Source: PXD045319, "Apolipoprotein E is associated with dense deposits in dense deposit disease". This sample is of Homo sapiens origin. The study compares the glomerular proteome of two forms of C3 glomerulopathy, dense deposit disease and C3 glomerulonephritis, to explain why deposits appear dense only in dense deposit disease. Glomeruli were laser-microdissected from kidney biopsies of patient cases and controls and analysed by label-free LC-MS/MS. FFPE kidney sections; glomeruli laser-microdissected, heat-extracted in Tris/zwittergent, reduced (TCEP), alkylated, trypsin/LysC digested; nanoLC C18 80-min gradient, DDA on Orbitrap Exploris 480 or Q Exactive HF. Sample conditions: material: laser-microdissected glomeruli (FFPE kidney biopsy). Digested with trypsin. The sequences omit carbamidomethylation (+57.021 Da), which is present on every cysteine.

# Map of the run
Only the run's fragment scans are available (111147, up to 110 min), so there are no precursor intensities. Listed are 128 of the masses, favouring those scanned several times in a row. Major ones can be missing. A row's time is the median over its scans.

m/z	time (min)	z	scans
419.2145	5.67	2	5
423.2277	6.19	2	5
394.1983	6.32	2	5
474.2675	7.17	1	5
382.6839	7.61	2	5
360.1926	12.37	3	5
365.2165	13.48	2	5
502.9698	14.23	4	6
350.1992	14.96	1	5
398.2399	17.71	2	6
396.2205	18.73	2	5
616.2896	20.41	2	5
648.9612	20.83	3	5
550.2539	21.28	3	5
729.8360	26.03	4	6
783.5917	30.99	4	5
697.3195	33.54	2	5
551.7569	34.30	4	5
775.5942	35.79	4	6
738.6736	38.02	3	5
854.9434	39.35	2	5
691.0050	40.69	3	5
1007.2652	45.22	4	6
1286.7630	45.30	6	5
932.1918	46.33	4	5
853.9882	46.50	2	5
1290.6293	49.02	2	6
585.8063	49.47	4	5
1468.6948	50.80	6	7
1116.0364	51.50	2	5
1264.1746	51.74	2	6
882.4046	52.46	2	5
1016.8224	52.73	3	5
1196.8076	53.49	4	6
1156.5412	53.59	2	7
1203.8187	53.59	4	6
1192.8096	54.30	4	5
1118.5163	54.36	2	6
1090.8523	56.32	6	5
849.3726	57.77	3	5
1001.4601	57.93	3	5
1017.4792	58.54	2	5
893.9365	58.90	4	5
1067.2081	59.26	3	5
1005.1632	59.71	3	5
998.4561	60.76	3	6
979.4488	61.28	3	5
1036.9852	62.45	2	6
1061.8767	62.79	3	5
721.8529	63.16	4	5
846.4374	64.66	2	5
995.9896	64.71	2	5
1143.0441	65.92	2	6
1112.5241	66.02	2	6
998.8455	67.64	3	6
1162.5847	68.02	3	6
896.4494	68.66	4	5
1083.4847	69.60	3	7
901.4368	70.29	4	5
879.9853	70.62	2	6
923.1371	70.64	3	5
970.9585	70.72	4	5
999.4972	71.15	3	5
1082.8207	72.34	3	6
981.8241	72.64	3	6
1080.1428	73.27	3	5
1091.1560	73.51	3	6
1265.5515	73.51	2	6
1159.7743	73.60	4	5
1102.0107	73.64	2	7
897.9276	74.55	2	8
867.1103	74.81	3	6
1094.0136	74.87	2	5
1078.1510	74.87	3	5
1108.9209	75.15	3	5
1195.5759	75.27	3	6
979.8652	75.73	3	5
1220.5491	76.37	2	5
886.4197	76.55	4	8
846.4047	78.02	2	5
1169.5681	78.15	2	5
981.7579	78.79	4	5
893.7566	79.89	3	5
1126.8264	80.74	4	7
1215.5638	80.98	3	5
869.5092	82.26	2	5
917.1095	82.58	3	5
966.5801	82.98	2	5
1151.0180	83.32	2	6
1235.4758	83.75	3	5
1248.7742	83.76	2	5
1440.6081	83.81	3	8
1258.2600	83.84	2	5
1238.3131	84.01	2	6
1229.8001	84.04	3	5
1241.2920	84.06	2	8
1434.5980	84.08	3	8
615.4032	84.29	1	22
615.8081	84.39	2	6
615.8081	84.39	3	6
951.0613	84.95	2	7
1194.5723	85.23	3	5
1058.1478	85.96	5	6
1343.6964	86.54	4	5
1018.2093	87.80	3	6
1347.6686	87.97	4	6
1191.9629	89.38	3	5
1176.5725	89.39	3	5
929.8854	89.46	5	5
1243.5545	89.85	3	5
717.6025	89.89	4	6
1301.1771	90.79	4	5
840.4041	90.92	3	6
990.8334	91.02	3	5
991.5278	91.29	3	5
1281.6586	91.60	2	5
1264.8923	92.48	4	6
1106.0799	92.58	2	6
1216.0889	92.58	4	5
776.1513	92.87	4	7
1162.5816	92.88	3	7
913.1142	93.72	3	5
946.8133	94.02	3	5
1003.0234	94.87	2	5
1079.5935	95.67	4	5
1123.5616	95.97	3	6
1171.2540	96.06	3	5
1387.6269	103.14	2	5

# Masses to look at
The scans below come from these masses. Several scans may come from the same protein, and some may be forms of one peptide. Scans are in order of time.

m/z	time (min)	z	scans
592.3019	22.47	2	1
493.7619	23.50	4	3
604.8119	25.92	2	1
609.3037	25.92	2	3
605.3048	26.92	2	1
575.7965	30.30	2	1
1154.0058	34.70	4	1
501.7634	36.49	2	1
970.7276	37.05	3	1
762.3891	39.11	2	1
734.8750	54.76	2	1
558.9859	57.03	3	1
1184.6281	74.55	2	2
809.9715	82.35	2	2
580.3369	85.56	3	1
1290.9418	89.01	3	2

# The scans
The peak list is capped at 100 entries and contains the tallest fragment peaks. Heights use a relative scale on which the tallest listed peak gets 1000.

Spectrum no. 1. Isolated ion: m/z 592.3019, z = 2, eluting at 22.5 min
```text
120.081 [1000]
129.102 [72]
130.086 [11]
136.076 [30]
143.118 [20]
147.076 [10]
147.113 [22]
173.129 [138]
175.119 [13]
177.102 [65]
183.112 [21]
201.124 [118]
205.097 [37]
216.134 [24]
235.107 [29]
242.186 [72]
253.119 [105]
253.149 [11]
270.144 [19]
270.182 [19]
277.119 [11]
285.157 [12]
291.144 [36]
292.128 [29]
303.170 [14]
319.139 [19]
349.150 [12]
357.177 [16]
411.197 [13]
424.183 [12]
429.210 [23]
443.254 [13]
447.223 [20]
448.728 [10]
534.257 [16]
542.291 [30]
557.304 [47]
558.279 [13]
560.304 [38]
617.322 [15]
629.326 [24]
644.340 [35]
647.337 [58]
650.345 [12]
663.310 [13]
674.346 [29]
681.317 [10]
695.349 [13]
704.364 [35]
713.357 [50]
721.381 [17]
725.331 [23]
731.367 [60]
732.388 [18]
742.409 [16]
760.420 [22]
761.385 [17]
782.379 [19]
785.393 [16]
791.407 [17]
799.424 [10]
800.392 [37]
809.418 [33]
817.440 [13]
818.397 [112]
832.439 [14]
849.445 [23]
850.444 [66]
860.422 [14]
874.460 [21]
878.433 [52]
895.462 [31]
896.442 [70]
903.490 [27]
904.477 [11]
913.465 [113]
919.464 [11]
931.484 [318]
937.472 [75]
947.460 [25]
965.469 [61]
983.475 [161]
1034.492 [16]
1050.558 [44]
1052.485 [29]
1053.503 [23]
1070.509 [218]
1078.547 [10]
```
Proposed sequence: ISSSKGSLGGGFS
ID confidence: 99%
Runners-up: none
Source protein: Keratin, type I cytoskeletal 10 (KRT10, P13645) (or a close relative), a common contaminant
Matched peaks: imm F = 120.081, b11 = 931.484, y12 = 1070.509, y11 = 983.475, a2 = 173.129, b2 = 201.124, b11-H2O = 913.465, y2 = 253.119, y10 = 896.442, GF-CO internal = 177.102, y11-H2O = 965.469, b7 = 647.337, y10-H2O = 878.433, a12 = 1050.558, b6 = 560.304, GF internal = 205.097, y9 = 809.418, b6-H2O = 542.291, y3-H2O = 292.128, y2-H2O = 235.107, a11 = 903.490, b7-H2O = 629.326, SK internal = 216.134, b8 = 760.420, b10 = 874.460, b2-H2O = 183.112, b3-H2O = 270.144, GGGF internal = 319.139, y9-H2O = 791.407, b4-H2O = 357.177, b8-H2O = 742.409, y8-H2O = 663.310, b9 = 817.440, LGGG internal = 285.157, y5 = 424.183, y4-H2O = 349.150, y8 = 681.317, b9-H2O = 799.424, y10(2+) = 448.728, b12 = 1078.547

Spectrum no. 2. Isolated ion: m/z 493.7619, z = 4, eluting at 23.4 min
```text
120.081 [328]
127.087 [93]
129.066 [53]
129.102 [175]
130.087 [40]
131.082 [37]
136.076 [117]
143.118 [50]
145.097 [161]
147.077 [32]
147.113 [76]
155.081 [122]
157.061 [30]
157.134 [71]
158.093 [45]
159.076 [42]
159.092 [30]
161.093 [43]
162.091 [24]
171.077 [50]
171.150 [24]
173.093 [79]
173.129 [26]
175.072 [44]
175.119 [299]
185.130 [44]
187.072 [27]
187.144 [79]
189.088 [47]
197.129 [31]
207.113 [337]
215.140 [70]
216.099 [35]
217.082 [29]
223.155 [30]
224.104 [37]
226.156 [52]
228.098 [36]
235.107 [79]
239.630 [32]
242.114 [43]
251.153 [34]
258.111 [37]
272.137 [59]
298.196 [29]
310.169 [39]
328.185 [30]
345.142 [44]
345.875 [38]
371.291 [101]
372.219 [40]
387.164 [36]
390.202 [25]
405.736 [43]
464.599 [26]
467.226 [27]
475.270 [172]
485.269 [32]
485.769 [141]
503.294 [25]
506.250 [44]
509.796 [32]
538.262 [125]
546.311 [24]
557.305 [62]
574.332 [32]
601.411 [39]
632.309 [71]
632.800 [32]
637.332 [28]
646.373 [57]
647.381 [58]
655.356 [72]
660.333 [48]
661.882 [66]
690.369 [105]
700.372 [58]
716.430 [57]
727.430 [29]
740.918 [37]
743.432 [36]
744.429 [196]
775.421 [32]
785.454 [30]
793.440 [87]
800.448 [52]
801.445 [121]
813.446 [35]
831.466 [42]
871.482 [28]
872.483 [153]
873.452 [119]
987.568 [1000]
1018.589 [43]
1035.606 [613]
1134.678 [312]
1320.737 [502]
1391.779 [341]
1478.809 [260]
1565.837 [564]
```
Proposed sequence: ATSFSSAGEVPKPRPPSTR
ID confidence: 99%
Runners-up: none
Source protein: Zinc finger protein 185 (ZNF185, O15231)
Matched peaks: y9 = 1035.606, y15 = 1565.837, y12 = 1320.737, y13 = 1391.779, SF-CO internal = 207.113, imm F = 120.081, y10 = 1134.678, y1 = 175.119, y14 = 1478.809, a2 = 145.097, b2-H2O = 155.081, y7-NH3 = 793.440, SF internal = 235.107, b2 = 173.093, y5 = 557.305, AG internal = 129.066, PK internal = 226.156, TS-H2O internal = 171.077, TS internal = 189.088, y1-NH3 = 158.093, SAGE internal = 345.142, SS internal = 175.072, y9-NH3 = 1018.589, y7(2+) = 405.736, b3-H2O = 242.114, TS-CO internal = 161.093, SA internal = 159.076, y9(3+) = 345.875, AGE internal = 258.111, SA-CO internal = 131.082, SAG internal = 216.099, SS-CO internal = 147.077, y9-NH3(2+) = 509.796, VP internal = 197.129, SS-H2O internal = 157.061, GE internal = 187.072, y13(3+) = 464.599

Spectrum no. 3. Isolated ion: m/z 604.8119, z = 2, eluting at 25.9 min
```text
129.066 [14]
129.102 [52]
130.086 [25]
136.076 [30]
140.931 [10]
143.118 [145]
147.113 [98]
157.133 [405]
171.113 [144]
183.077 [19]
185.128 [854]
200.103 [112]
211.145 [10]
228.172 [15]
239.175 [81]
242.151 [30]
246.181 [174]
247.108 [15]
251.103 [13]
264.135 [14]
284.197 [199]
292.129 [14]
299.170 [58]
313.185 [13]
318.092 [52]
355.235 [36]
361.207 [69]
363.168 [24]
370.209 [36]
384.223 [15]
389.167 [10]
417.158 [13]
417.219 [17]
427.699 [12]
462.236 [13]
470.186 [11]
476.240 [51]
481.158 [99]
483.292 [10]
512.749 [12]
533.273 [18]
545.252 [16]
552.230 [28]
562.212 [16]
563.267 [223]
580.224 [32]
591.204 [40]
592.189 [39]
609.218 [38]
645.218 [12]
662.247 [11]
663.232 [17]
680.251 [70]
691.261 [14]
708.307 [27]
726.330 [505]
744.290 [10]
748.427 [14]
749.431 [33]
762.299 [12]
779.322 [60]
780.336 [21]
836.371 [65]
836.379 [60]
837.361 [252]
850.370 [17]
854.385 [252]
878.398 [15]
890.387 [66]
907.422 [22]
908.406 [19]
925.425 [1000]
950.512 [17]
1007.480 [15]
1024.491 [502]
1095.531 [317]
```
Proposed sequence: IAVAQYSDDVK
ID confidence: 99%
Runners-up: none
Source protein: Collagen alpha-3(VI) chain (COL6A3, P12111)
Matched peaks: y8 = 925.425, b2 = 185.128, y6 = 726.330, y9 = 1024.491, a2 = 157.133, y10 = 1095.531, y7-NH3 = 837.361, y7 = 854.385, y5 = 563.267, b3 = 284.197, y2 = 246.181, AV-CO internal = 143.118, AV internal = 171.113, AQ internal = 200.103, YSDD internal = 481.158, y1 = 147.113, y3 = 361.207, y7-H2O = 836.379, VAQ internal = 299.170, SDD internal = 318.092, y1-H2O = 129.102, y4 = 476.240, AVAQ internal = 370.209, b4 = 355.235, AVA internal = 242.151, imm Y = 136.076, y1-NH3 = 130.086, AQY internal = 363.168, y8-H2O = 907.422, y8-NH3 = 908.406, y5-H2O = 545.252, y2-H2O = 228.172, QY internal = 292.129, QY-CO internal = 264.135, YS internal = 251.103, VAQY internal = 462.236, y7(2+) = 427.699, y9(2+) = 512.749, b5 = 483.292

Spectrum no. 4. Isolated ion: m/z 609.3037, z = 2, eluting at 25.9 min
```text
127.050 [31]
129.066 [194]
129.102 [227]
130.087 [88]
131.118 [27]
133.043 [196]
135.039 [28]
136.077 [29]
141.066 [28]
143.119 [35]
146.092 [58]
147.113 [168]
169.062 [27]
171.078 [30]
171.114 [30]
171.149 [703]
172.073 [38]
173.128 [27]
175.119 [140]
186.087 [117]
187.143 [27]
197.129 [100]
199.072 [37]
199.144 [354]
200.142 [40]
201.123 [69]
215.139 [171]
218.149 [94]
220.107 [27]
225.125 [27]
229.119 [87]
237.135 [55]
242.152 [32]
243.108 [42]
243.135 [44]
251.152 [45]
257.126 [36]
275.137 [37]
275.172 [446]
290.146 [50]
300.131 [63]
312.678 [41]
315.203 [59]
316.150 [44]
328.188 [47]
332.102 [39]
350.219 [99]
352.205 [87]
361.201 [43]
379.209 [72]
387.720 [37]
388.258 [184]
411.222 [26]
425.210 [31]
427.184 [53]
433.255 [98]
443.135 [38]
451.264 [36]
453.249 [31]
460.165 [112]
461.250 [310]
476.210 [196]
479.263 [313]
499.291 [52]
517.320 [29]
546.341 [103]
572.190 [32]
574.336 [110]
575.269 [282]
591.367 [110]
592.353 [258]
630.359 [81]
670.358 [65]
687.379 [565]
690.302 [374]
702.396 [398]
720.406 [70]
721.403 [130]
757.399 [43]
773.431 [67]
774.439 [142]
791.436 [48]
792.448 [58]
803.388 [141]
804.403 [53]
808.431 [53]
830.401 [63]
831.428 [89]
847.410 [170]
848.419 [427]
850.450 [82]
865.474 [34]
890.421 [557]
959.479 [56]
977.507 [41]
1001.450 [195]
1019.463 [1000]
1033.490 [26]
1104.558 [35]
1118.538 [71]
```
Proposed sequence: VVESLDVGQ(deam)DR
ID confidence: 98%
Runners-up: none
Source protein: Collagen alpha-3(VI) chain (COL6A3, P12111)
Matched peaks: y9 = 1019.463, a2 = 171.149, y8 = 890.421, y6 = 690.302, b2 = 199.144, y4 = 476.210, y9-H2O = 1001.450, y7 = 803.388, y1 = 175.119, y10 = 1118.538, y2 = 290.146, b3 = 328.188, VES internal = 316.150

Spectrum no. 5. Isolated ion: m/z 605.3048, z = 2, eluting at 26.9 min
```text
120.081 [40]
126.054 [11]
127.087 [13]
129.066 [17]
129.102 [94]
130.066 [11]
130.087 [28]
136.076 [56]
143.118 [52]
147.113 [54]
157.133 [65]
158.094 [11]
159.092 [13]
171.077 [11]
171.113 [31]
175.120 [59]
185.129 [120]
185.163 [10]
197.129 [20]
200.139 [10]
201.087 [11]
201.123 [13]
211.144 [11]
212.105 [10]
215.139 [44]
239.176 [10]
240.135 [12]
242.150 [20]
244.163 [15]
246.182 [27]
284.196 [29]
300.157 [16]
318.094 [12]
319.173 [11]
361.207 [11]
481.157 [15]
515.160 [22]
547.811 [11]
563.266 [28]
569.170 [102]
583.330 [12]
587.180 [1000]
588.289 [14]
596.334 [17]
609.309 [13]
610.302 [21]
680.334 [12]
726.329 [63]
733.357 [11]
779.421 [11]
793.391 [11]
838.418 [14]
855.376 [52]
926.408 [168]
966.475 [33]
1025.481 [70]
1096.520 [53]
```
Against scan 3, the neutral mass is about 0.99 Da heavier. Shared peaks include scan 3's b2, b3, y1, y2, y3, y5 and y6. Shifted by that mass: that scan's y7 to 855.376, y8 to 926.408, y9 to 1025.481, y10 to 1096.520.
Proposed sequence: IAVAQ(deam)YSDDVK
ID confidence: 99%
Runners-up: none
Source protein: Collagen alpha-3(VI) chain (COL6A3, P12111)
Matched peaks: y8 = 926.408, b2 = 185.129, y1-H2O = 129.102, y9 = 1025.481, a2 = 157.133, y6 = 726.329, imm Y = 136.076, y1 = 147.113, y10 = 1096.520, y7 = 855.376, b3 = 284.196, y5 = 563.266, y1-NH3 = 130.087, y2 = 246.182, AVA internal = 242.150, VAQ(deam) internal = 300.157, YSDD internal = 481.157, SDD internal = 318.094, y3 = 361.207

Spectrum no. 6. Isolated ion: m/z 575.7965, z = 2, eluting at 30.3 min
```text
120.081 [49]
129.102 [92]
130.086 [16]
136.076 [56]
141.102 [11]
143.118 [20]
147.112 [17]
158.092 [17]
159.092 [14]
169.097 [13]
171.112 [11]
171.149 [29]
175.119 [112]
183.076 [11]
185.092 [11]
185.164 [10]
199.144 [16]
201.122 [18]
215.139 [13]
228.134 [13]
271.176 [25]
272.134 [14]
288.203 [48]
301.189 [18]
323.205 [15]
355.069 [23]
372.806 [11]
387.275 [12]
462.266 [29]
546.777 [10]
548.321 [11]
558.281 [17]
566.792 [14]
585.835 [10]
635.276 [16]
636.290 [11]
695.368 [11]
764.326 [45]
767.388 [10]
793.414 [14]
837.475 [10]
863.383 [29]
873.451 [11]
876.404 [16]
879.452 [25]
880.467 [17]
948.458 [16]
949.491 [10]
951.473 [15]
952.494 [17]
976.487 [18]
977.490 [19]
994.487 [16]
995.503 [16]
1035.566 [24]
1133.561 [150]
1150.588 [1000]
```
Proposed sequence: RDSFQ(deam)EVLR
ID confidence: 95%
Runners-up: none
Source protein: Collagen alpha-3(VI) chain (COL6A3, P12111)
Matched peaks: precursor = 1150.588, y1 = 175.119, imm F = 120.081, y2 = 288.203, b6 = 764.326, b7 = 863.383, y7 = 879.452, y2-NH3 = 271.176, b8 13C = 977.490, b8 = 976.487, y1-NH3 = 158.092, y8 = 994.487, b5 = 635.276, precursor-H2O(2+) = 566.792, b2 = 272.134, y3 = 387.275

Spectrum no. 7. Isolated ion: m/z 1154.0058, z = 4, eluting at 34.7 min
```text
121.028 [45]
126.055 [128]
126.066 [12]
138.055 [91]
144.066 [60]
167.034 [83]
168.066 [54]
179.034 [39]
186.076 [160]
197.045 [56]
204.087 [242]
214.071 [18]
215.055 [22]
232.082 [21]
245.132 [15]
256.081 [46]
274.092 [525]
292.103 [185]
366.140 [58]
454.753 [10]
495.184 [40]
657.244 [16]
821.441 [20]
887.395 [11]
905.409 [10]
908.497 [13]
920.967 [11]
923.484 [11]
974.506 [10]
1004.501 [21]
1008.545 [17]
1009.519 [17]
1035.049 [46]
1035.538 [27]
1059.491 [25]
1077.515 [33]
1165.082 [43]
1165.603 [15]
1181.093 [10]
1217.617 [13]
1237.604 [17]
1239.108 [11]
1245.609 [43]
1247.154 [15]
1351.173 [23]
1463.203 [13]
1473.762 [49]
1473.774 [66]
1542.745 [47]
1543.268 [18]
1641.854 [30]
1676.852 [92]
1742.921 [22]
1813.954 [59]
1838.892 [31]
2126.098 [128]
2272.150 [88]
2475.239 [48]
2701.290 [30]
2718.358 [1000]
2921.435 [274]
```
Proposed sequence: no peptide assigned

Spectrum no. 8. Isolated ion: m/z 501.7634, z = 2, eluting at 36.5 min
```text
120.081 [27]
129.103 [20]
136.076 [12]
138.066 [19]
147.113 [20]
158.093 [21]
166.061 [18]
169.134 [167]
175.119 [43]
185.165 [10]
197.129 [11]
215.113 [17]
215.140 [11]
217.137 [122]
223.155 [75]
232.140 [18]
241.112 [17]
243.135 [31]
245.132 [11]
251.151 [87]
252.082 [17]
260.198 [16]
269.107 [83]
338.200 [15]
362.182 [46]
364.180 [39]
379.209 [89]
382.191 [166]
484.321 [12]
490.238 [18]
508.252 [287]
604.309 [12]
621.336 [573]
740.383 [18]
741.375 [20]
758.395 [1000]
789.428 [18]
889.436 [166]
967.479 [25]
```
Proposed sequence: LMHLEFGR
ID confidence: 99%
Runners-up: none
Source protein: Collagen alpha-3(VI) chain (COL6A3, P12111)
Matched peaks: y6 = 758.395, y5 = 621.336, y4 = 508.252, b3 = 382.191, y7 = 889.436, a2 = 217.137, y3 = 379.209, HL internal = 251.151, MH internal = 269.107, HL-CO internal = 223.155, y3-NH3 = 362.182, y1 = 175.119, b3-H2O = 364.180, LE internal = 243.135, imm F = 120.081, y1-NH3 = 158.093, y6-NH3 = 741.375, y6-H2O = 740.383, y4-H2O = 490.238, y2 = 232.140, y2-NH3 = 215.113, MH-CO internal = 241.112, y5-NH3 = 604.309, LE-CO internal = 215.140, b2 = 245.132

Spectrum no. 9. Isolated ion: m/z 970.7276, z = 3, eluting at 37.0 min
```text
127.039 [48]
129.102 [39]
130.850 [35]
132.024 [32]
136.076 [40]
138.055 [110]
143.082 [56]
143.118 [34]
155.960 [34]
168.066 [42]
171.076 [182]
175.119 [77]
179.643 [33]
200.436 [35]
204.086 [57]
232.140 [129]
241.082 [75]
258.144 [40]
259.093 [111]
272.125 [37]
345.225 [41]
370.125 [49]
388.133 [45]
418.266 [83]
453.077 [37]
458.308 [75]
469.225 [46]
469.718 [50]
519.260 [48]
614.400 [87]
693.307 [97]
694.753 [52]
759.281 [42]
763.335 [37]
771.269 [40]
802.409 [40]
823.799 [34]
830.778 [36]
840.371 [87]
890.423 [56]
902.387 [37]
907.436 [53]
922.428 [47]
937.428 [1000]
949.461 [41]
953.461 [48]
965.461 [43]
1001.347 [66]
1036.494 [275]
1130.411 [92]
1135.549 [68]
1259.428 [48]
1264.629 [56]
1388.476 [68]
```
Proposed sequence: RSSTS(ph)GDTEEEEEEEVVPFSSDEQK
ID confidence: 30%
Runners-up: RSS(ph)TSGDTEEEEEEEVVPFSSDEQK (confidence 30%); RS(ph)STSGDTEEEEEEEVVPFSSDEQK (confidence 25%); RSST(ph)SGDTEEEEEEEVVPFSSDEQK (confidence 10%)
Positional isomers that this scan does not fully resolve.
Source protein: Zinc finger protein 185 (ZNF185, O15231)
Matched peaks for the first candidate: y8 = 937.428, y9 = 1036.494, EE internal = 259.093, y6 = 693.307, b10 = 1130.411, y7 = 840.371, EE-H2O internal = 241.082, y10 = 1135.549, b12 = 1388.476, b9 = 1001.347, y11 = 1264.629, b12(2+) = 694.753, b11 = 1259.428, y8(2+) = 469.225, b13(2+) = 759.281, b7 = 771.269, y2-NH3 = 258.144, y1-H2O = 129.102, b14(2+) = 823.799

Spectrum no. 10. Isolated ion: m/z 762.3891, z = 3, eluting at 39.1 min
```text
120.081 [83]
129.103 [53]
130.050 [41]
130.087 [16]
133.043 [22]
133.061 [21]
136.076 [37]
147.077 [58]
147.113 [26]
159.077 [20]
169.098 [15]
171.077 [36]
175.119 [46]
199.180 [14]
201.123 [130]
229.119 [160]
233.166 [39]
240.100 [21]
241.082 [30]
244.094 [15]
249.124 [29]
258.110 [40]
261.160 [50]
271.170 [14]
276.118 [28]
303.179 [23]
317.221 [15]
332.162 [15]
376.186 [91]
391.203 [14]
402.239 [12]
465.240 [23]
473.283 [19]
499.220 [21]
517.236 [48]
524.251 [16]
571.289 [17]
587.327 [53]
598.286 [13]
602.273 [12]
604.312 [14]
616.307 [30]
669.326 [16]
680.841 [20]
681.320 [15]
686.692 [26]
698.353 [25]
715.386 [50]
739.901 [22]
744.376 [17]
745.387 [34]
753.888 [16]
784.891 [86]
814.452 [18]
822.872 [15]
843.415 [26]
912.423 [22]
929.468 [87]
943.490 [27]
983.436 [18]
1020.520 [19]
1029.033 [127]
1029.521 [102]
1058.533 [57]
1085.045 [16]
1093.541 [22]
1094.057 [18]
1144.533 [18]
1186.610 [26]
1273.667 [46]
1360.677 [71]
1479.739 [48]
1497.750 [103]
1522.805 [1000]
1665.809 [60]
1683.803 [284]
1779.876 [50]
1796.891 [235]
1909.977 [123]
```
Proposed sequence: VEFLLN(deam)AHSSKDEVQNAVQR
ID confidence: 98%
Runners-up: none
Source protein: Collagen alpha-3(VI) chain (COL6A3, P12111)
Matched peaks: y15 = 1683.803, y16 = 1796.891, b2 = 229.119, a2 = 201.123, y18(2+) = 1029.033, y17 = 1909.977, y13 = 1497.750, b3 = 376.186, y14(2+) = 784.891, imm F = 120.081, y12 = 1360.677, y15-H2O = 1665.809, y9 = 1058.533, y5 = 587.327, FL internal = 261.160, y6 = 715.386, y16-NH3 = 1779.876, y13-H2O = 1479.739, y1 = 175.119, y11 = 1273.667, FL-CO internal = 233.166, y8 = 943.490, y10 = 1186.610, y6-NH3 = 698.353, y2 = 303.179, y19(2+) = 1093.541, y12(2+) = 680.841, y18-NH3(2+) = 1020.520, y4 = 473.283, y7 = 814.452, y19-NH3(2+) = 1085.045, y3 = 402.239

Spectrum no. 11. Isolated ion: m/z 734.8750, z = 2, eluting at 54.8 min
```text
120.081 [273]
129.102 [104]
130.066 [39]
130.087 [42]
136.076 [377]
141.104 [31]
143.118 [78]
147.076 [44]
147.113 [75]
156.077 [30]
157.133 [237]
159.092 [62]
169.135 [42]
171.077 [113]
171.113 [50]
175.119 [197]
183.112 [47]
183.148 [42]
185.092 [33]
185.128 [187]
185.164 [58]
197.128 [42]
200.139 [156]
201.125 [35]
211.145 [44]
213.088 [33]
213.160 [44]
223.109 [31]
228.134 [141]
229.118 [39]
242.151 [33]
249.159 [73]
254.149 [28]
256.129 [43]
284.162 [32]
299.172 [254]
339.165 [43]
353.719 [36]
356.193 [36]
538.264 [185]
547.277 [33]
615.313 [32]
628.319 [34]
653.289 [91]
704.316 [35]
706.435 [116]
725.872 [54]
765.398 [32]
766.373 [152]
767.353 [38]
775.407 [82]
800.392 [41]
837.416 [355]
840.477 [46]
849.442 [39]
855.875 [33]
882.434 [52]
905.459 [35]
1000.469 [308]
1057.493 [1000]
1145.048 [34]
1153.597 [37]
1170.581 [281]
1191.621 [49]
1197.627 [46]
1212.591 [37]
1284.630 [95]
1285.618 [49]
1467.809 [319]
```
Proposed sequence: ALNLGYALDYAQ(deam)R
ID confidence: 95%
Runners-up: none
Source protein: Collagen alpha-3(VI) chain (COL6A3, P12111)
Matched peaks: y9 = 1057.493, imm Y = 136.076, y7 = 837.416, y8 = 1000.469, y10 = 1170.581, b3 = 299.172, a2 = 157.133, y1 = 175.119, b2 = 185.128, y4 = 538.264, LN-CO internal = 200.139, y6 = 766.373, LN internal = 228.134, y11 = 1284.630, y5 = 653.289, LG-CO internal = 143.118, precursor-H2O(2+) = 725.872, LG internal = 171.113, LD internal = 229.118, LD-CO internal = 201.125, b6-NH3 = 615.313

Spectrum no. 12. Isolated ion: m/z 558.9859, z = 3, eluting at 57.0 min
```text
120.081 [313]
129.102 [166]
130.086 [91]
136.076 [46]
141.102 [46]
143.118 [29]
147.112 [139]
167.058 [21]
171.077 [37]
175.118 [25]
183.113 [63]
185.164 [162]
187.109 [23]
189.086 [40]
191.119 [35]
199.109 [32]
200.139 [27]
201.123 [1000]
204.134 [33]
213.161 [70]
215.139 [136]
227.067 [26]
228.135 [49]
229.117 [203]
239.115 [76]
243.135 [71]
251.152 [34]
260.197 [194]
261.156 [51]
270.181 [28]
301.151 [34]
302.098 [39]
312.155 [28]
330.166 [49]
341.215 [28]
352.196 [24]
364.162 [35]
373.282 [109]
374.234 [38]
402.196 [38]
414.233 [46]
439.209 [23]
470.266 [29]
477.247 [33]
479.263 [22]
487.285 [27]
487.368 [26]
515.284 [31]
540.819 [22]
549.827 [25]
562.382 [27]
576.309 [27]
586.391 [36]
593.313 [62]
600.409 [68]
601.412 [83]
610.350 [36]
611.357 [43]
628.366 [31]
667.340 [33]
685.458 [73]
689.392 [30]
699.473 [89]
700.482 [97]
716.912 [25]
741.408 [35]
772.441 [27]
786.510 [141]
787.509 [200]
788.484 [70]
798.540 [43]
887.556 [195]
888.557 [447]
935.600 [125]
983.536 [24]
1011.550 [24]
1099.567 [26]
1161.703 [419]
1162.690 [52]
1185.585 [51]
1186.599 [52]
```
Proposed sequence: IEDGVPQ(deam)HLVLVLGGK
ID confidence: 95%
Runners-up: none
Source protein: Collagen alpha-3(VI) chain (COL6A3, P12111)
Matched peaks: y11 = 1161.703, y1-H2O = 129.102, y1 = 147.112, a2 = 215.139, y9 = 935.600, y1-NH3 = 130.086, y7 = 685.458, b2 = 243.135, b11-NH3(2+) = 593.313, y3 = 261.156, LGG internal = 228.135, a3 = 330.166, y8 = 798.540, EDG internal = 302.098, y4 = 374.234, y6 = 586.391, PQ(deam)H internal = 364.162, PQ(deam)HL internal = 477.247, y2 = 204.134, PQ(deam)HLVL internal = 689.392, VLG internal = 270.181, PQ(deam)HLV internal = 576.309, y14(2+) = 716.912, b8(2+) = 439.209, y2-NH3 = 187.109, Q(deam)HLV internal = 479.263

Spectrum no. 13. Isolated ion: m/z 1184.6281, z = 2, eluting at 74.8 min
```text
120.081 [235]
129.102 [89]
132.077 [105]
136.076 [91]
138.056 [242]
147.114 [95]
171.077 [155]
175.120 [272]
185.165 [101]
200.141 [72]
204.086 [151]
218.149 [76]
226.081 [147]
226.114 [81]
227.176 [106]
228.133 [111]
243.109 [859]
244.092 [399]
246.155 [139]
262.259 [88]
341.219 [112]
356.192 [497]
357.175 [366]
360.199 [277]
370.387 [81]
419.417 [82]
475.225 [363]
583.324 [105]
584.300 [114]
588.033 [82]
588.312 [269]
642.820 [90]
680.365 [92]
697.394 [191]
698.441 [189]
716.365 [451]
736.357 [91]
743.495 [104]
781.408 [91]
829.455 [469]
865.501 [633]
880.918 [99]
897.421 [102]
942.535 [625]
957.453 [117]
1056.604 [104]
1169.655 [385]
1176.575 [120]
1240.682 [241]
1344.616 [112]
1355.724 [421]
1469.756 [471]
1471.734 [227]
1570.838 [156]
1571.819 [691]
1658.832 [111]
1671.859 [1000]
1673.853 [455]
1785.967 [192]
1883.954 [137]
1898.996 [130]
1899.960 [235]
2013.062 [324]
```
Proposed sequence: NQILN(deam)LTTDNANILLQIDNAR
ID confidence: 90%
Runners-up: none
Source protein: Keratin, type I cytoskeletal 10 (KRT10, P13645) (or a close relative), a common contaminant
Matched peaks: y15 = 1671.859, b2 = 243.109, y8 = 942.535, b3 = 356.192, y13 = 1469.756, y7 = 829.455, y6 = 716.365, y10 = 1169.655, QID internal = 357.175, y4 = 475.225, y18 = 2013.062, y3 = 360.199, y1 = 175.120, y5 = 588.312, y11 = 1240.682, y17 = 1899.960, b6 = 697.394, y14 = 1570.838, b2-NH3 = 226.081, y2 = 246.155, b5 = 584.300, NIL internal = 341.219, NI internal = 228.133, IL internal = 227.176, b6-NH3 = 680.365, b7-NH3 = 781.408, NI-CO internal = 200.141

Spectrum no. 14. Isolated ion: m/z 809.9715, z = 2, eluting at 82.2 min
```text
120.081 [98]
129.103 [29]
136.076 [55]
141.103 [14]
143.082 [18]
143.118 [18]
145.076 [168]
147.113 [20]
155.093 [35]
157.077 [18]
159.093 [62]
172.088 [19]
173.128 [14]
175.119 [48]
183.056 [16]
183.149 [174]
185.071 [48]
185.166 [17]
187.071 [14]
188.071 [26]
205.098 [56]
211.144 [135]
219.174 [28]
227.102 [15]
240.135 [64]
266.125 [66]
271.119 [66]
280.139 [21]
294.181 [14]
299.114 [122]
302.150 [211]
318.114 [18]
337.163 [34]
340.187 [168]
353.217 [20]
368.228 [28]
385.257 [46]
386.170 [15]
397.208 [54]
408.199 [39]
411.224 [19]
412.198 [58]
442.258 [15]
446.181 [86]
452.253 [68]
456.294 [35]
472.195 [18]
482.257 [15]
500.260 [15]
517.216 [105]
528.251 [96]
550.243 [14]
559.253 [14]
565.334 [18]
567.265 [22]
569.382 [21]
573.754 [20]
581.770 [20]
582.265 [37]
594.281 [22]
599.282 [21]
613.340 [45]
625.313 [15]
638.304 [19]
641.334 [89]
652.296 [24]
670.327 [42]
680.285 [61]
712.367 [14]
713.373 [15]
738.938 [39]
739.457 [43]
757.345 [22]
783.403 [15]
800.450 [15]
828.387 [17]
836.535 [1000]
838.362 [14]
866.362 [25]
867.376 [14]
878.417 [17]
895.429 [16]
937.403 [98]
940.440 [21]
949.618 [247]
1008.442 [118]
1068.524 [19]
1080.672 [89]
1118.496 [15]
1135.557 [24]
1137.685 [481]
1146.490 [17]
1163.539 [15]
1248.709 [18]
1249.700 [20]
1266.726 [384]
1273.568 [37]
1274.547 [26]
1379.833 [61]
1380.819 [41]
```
Proposed sequence: AAPLQ(deam)GMLPGLLAPLR
ID confidence: 99%
Runners-up: none
Source protein: Collagen alpha-3(VI) chain (COL6A3, P12111)
Matched peaks: y8 = 836.535, y11 = 1137.685, y12 = 1266.726, y9 = 949.618, PL-CO internal = 183.149, PLQ(deam) internal = 340.187, PL internal = 211.144, PLQ(deam)GM internal = 528.251, PLQ(deam)GML internal = 641.334, y10 = 1080.672, b3 = 240.135, y13 = 1379.833, PLQ(deam)G internal = 397.208, y1 = 175.119, y3 = 385.257, b7 = 670.327, y14(2+) = 738.938, y4 = 456.294, y3-NH3 = 368.228, y5 = 569.382, b4 = 353.217, y12-NH3 = 1249.700, APLQ(deam) internal = 411.224, Q(deam)GM internal = 318.114, b2 = 143.082, b8 = 783.403, b5 = 482.257, Q(deam)G internal = 187.071

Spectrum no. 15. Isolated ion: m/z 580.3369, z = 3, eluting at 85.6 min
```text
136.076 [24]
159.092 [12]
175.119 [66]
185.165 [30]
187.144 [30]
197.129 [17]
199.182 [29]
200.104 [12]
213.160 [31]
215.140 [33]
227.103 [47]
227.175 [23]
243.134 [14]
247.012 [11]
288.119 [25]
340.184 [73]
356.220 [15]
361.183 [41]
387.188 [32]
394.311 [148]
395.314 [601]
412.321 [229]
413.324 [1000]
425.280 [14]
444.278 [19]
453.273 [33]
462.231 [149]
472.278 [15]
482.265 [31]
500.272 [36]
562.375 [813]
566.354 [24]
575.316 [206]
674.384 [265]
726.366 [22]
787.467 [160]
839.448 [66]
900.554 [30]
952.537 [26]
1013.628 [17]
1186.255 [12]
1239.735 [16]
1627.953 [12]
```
Proposed sequence: ITEGVPQ(deam)LLIVLTADR
ID confidence: 98%
Runners-up: none
Source protein: Collagen alpha-3(VI) chain (COL6A3, P12111)
Matched peaks: y6 = 674.384, y5 = 575.316, y7 = 787.467, y4 = 462.231, PQ(deam)L internal = 340.184, y1 = 175.119, b8 = 839.448, y3 = 361.183, b5 = 500.272, PQ(deam)LL internal = 453.273, b2 = 215.140, TEGV internal = 387.188, b5-H2O = 482.265, a2 = 187.144, y8 = 900.554, b9 = 952.537, TEG internal = 288.119, PQ(deam)LLI internal = 566.354, b7 = 726.366, b2-H2O = 197.129, y9 = 1013.628, y11 = 1239.735, Q(deam)LL internal = 356.220, a5 = 472.278

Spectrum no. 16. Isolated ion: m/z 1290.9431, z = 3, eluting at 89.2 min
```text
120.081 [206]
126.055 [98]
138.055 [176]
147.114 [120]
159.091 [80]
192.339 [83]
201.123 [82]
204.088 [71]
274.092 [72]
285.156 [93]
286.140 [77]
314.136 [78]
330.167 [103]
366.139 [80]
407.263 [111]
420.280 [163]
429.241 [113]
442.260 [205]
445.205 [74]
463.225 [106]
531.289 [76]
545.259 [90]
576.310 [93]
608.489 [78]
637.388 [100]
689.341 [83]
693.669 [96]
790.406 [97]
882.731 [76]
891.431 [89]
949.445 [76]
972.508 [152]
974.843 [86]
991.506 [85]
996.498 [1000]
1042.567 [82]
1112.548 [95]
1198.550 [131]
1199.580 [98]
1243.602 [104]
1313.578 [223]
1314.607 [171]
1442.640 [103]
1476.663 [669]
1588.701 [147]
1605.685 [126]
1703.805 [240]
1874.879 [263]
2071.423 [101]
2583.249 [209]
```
Proposed sequence: FVSEIVDTVYEDGDSIQVGLVQ(deam)YN(deam)SDPTDEFFLK
ID confidence: 45%
Runners-up: FVSEIVDTVYEDGDSIQVGLVQYN(deam)SDPTDEFFLK at M+1 (confidence 45%)
Deamidation and a 13C precursor both add about 1 Da.
Source protein: Collagen alpha-3(VI) chain (COL6A3, P12111)
Matched peaks for the first candidate: y8 = 996.498, y12 = 1476.663, y16 = 1874.879, y11 = 1313.578, imm F = 120.081, b9-H2O = 972.508, y10 = 1198.550, y13 = 1605.685, y1 = 147.114, y3 = 407.263, b4 = 463.225, SEI internal = 330.167, b7 = 790.406, b5 = 576.310, QVG internal = 285.156, b8 = 891.431, TV internal = 201.123, DPT internal = 314.136, b4-H2O = 445.205

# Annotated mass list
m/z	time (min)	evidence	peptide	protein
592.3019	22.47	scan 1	ISSSKGSLGGGFS	KRT10 (or a close relative), a contaminant
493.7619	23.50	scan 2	ATSFSSAGEVPKPRPPSTR	ZNF185
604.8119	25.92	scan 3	IAVAQYSDDVK	COL6A3
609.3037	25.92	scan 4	VVESLDVGQ(deam)DR	COL6A3
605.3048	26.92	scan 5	IAVAQ(deam)YSDDVK	COL6A3
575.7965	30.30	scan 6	RDSFQ(deam)EVLR	COL6A3
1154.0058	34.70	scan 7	no label	-
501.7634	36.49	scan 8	LMHLEFGR	COL6A3
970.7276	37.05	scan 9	RSSTS(ph)GDTEEEEEEEVVPFSSDEQK (site uncertain)	ZNF185
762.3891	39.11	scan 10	VEFLLN(deam)AHSSKDEVQNAVQR	COL6A3
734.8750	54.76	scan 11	ALNLGYALDYAQ(deam)R	COL6A3
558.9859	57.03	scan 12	IEDGVPQ(deam)HLVLVLGGK	COL6A3
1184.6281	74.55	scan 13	NQILN(deam)LTTDNANILLQIDNAR	KRT10 (or a close relative), a contaminant
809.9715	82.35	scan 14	AAPLQ(deam)GMLPGLLAPLR	COL6A3
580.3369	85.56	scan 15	ITEGVPQ(deam)LLIVLTADR	COL6A3
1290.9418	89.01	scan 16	FVSEIVDTVYEDGDSIQVGLVQ(deam)YN(deam)SDPTDEFFLK (uncertain)	COL6A3

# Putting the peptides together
- Scans 1 and 13: 2 peptides of Keratin, type I cytoskeletal 10 (KRT10, P13645), a common contaminant. These scans cover residues 36-48 and 208-228 of its 584 residues.
- Scans 2 and 9: 2 peptides of Zinc finger protein 185 (ZNF185, O15231). These scans cover residues 62-80 and 151-175 of its 689 residues.
- Scans 3, 4, 5, 6, 8, 10, 11, 12, 14, 15 and 16: 10 peptides of Collagen alpha-3(VI) chain (COL6A3, P12111). These scans cover residues 610-625, 875-885, 913-925, 1054-1064, 1128-1143, 1282-1301, 1536-1551, 1652-1694 and 1991-1998 of its 3177 residues.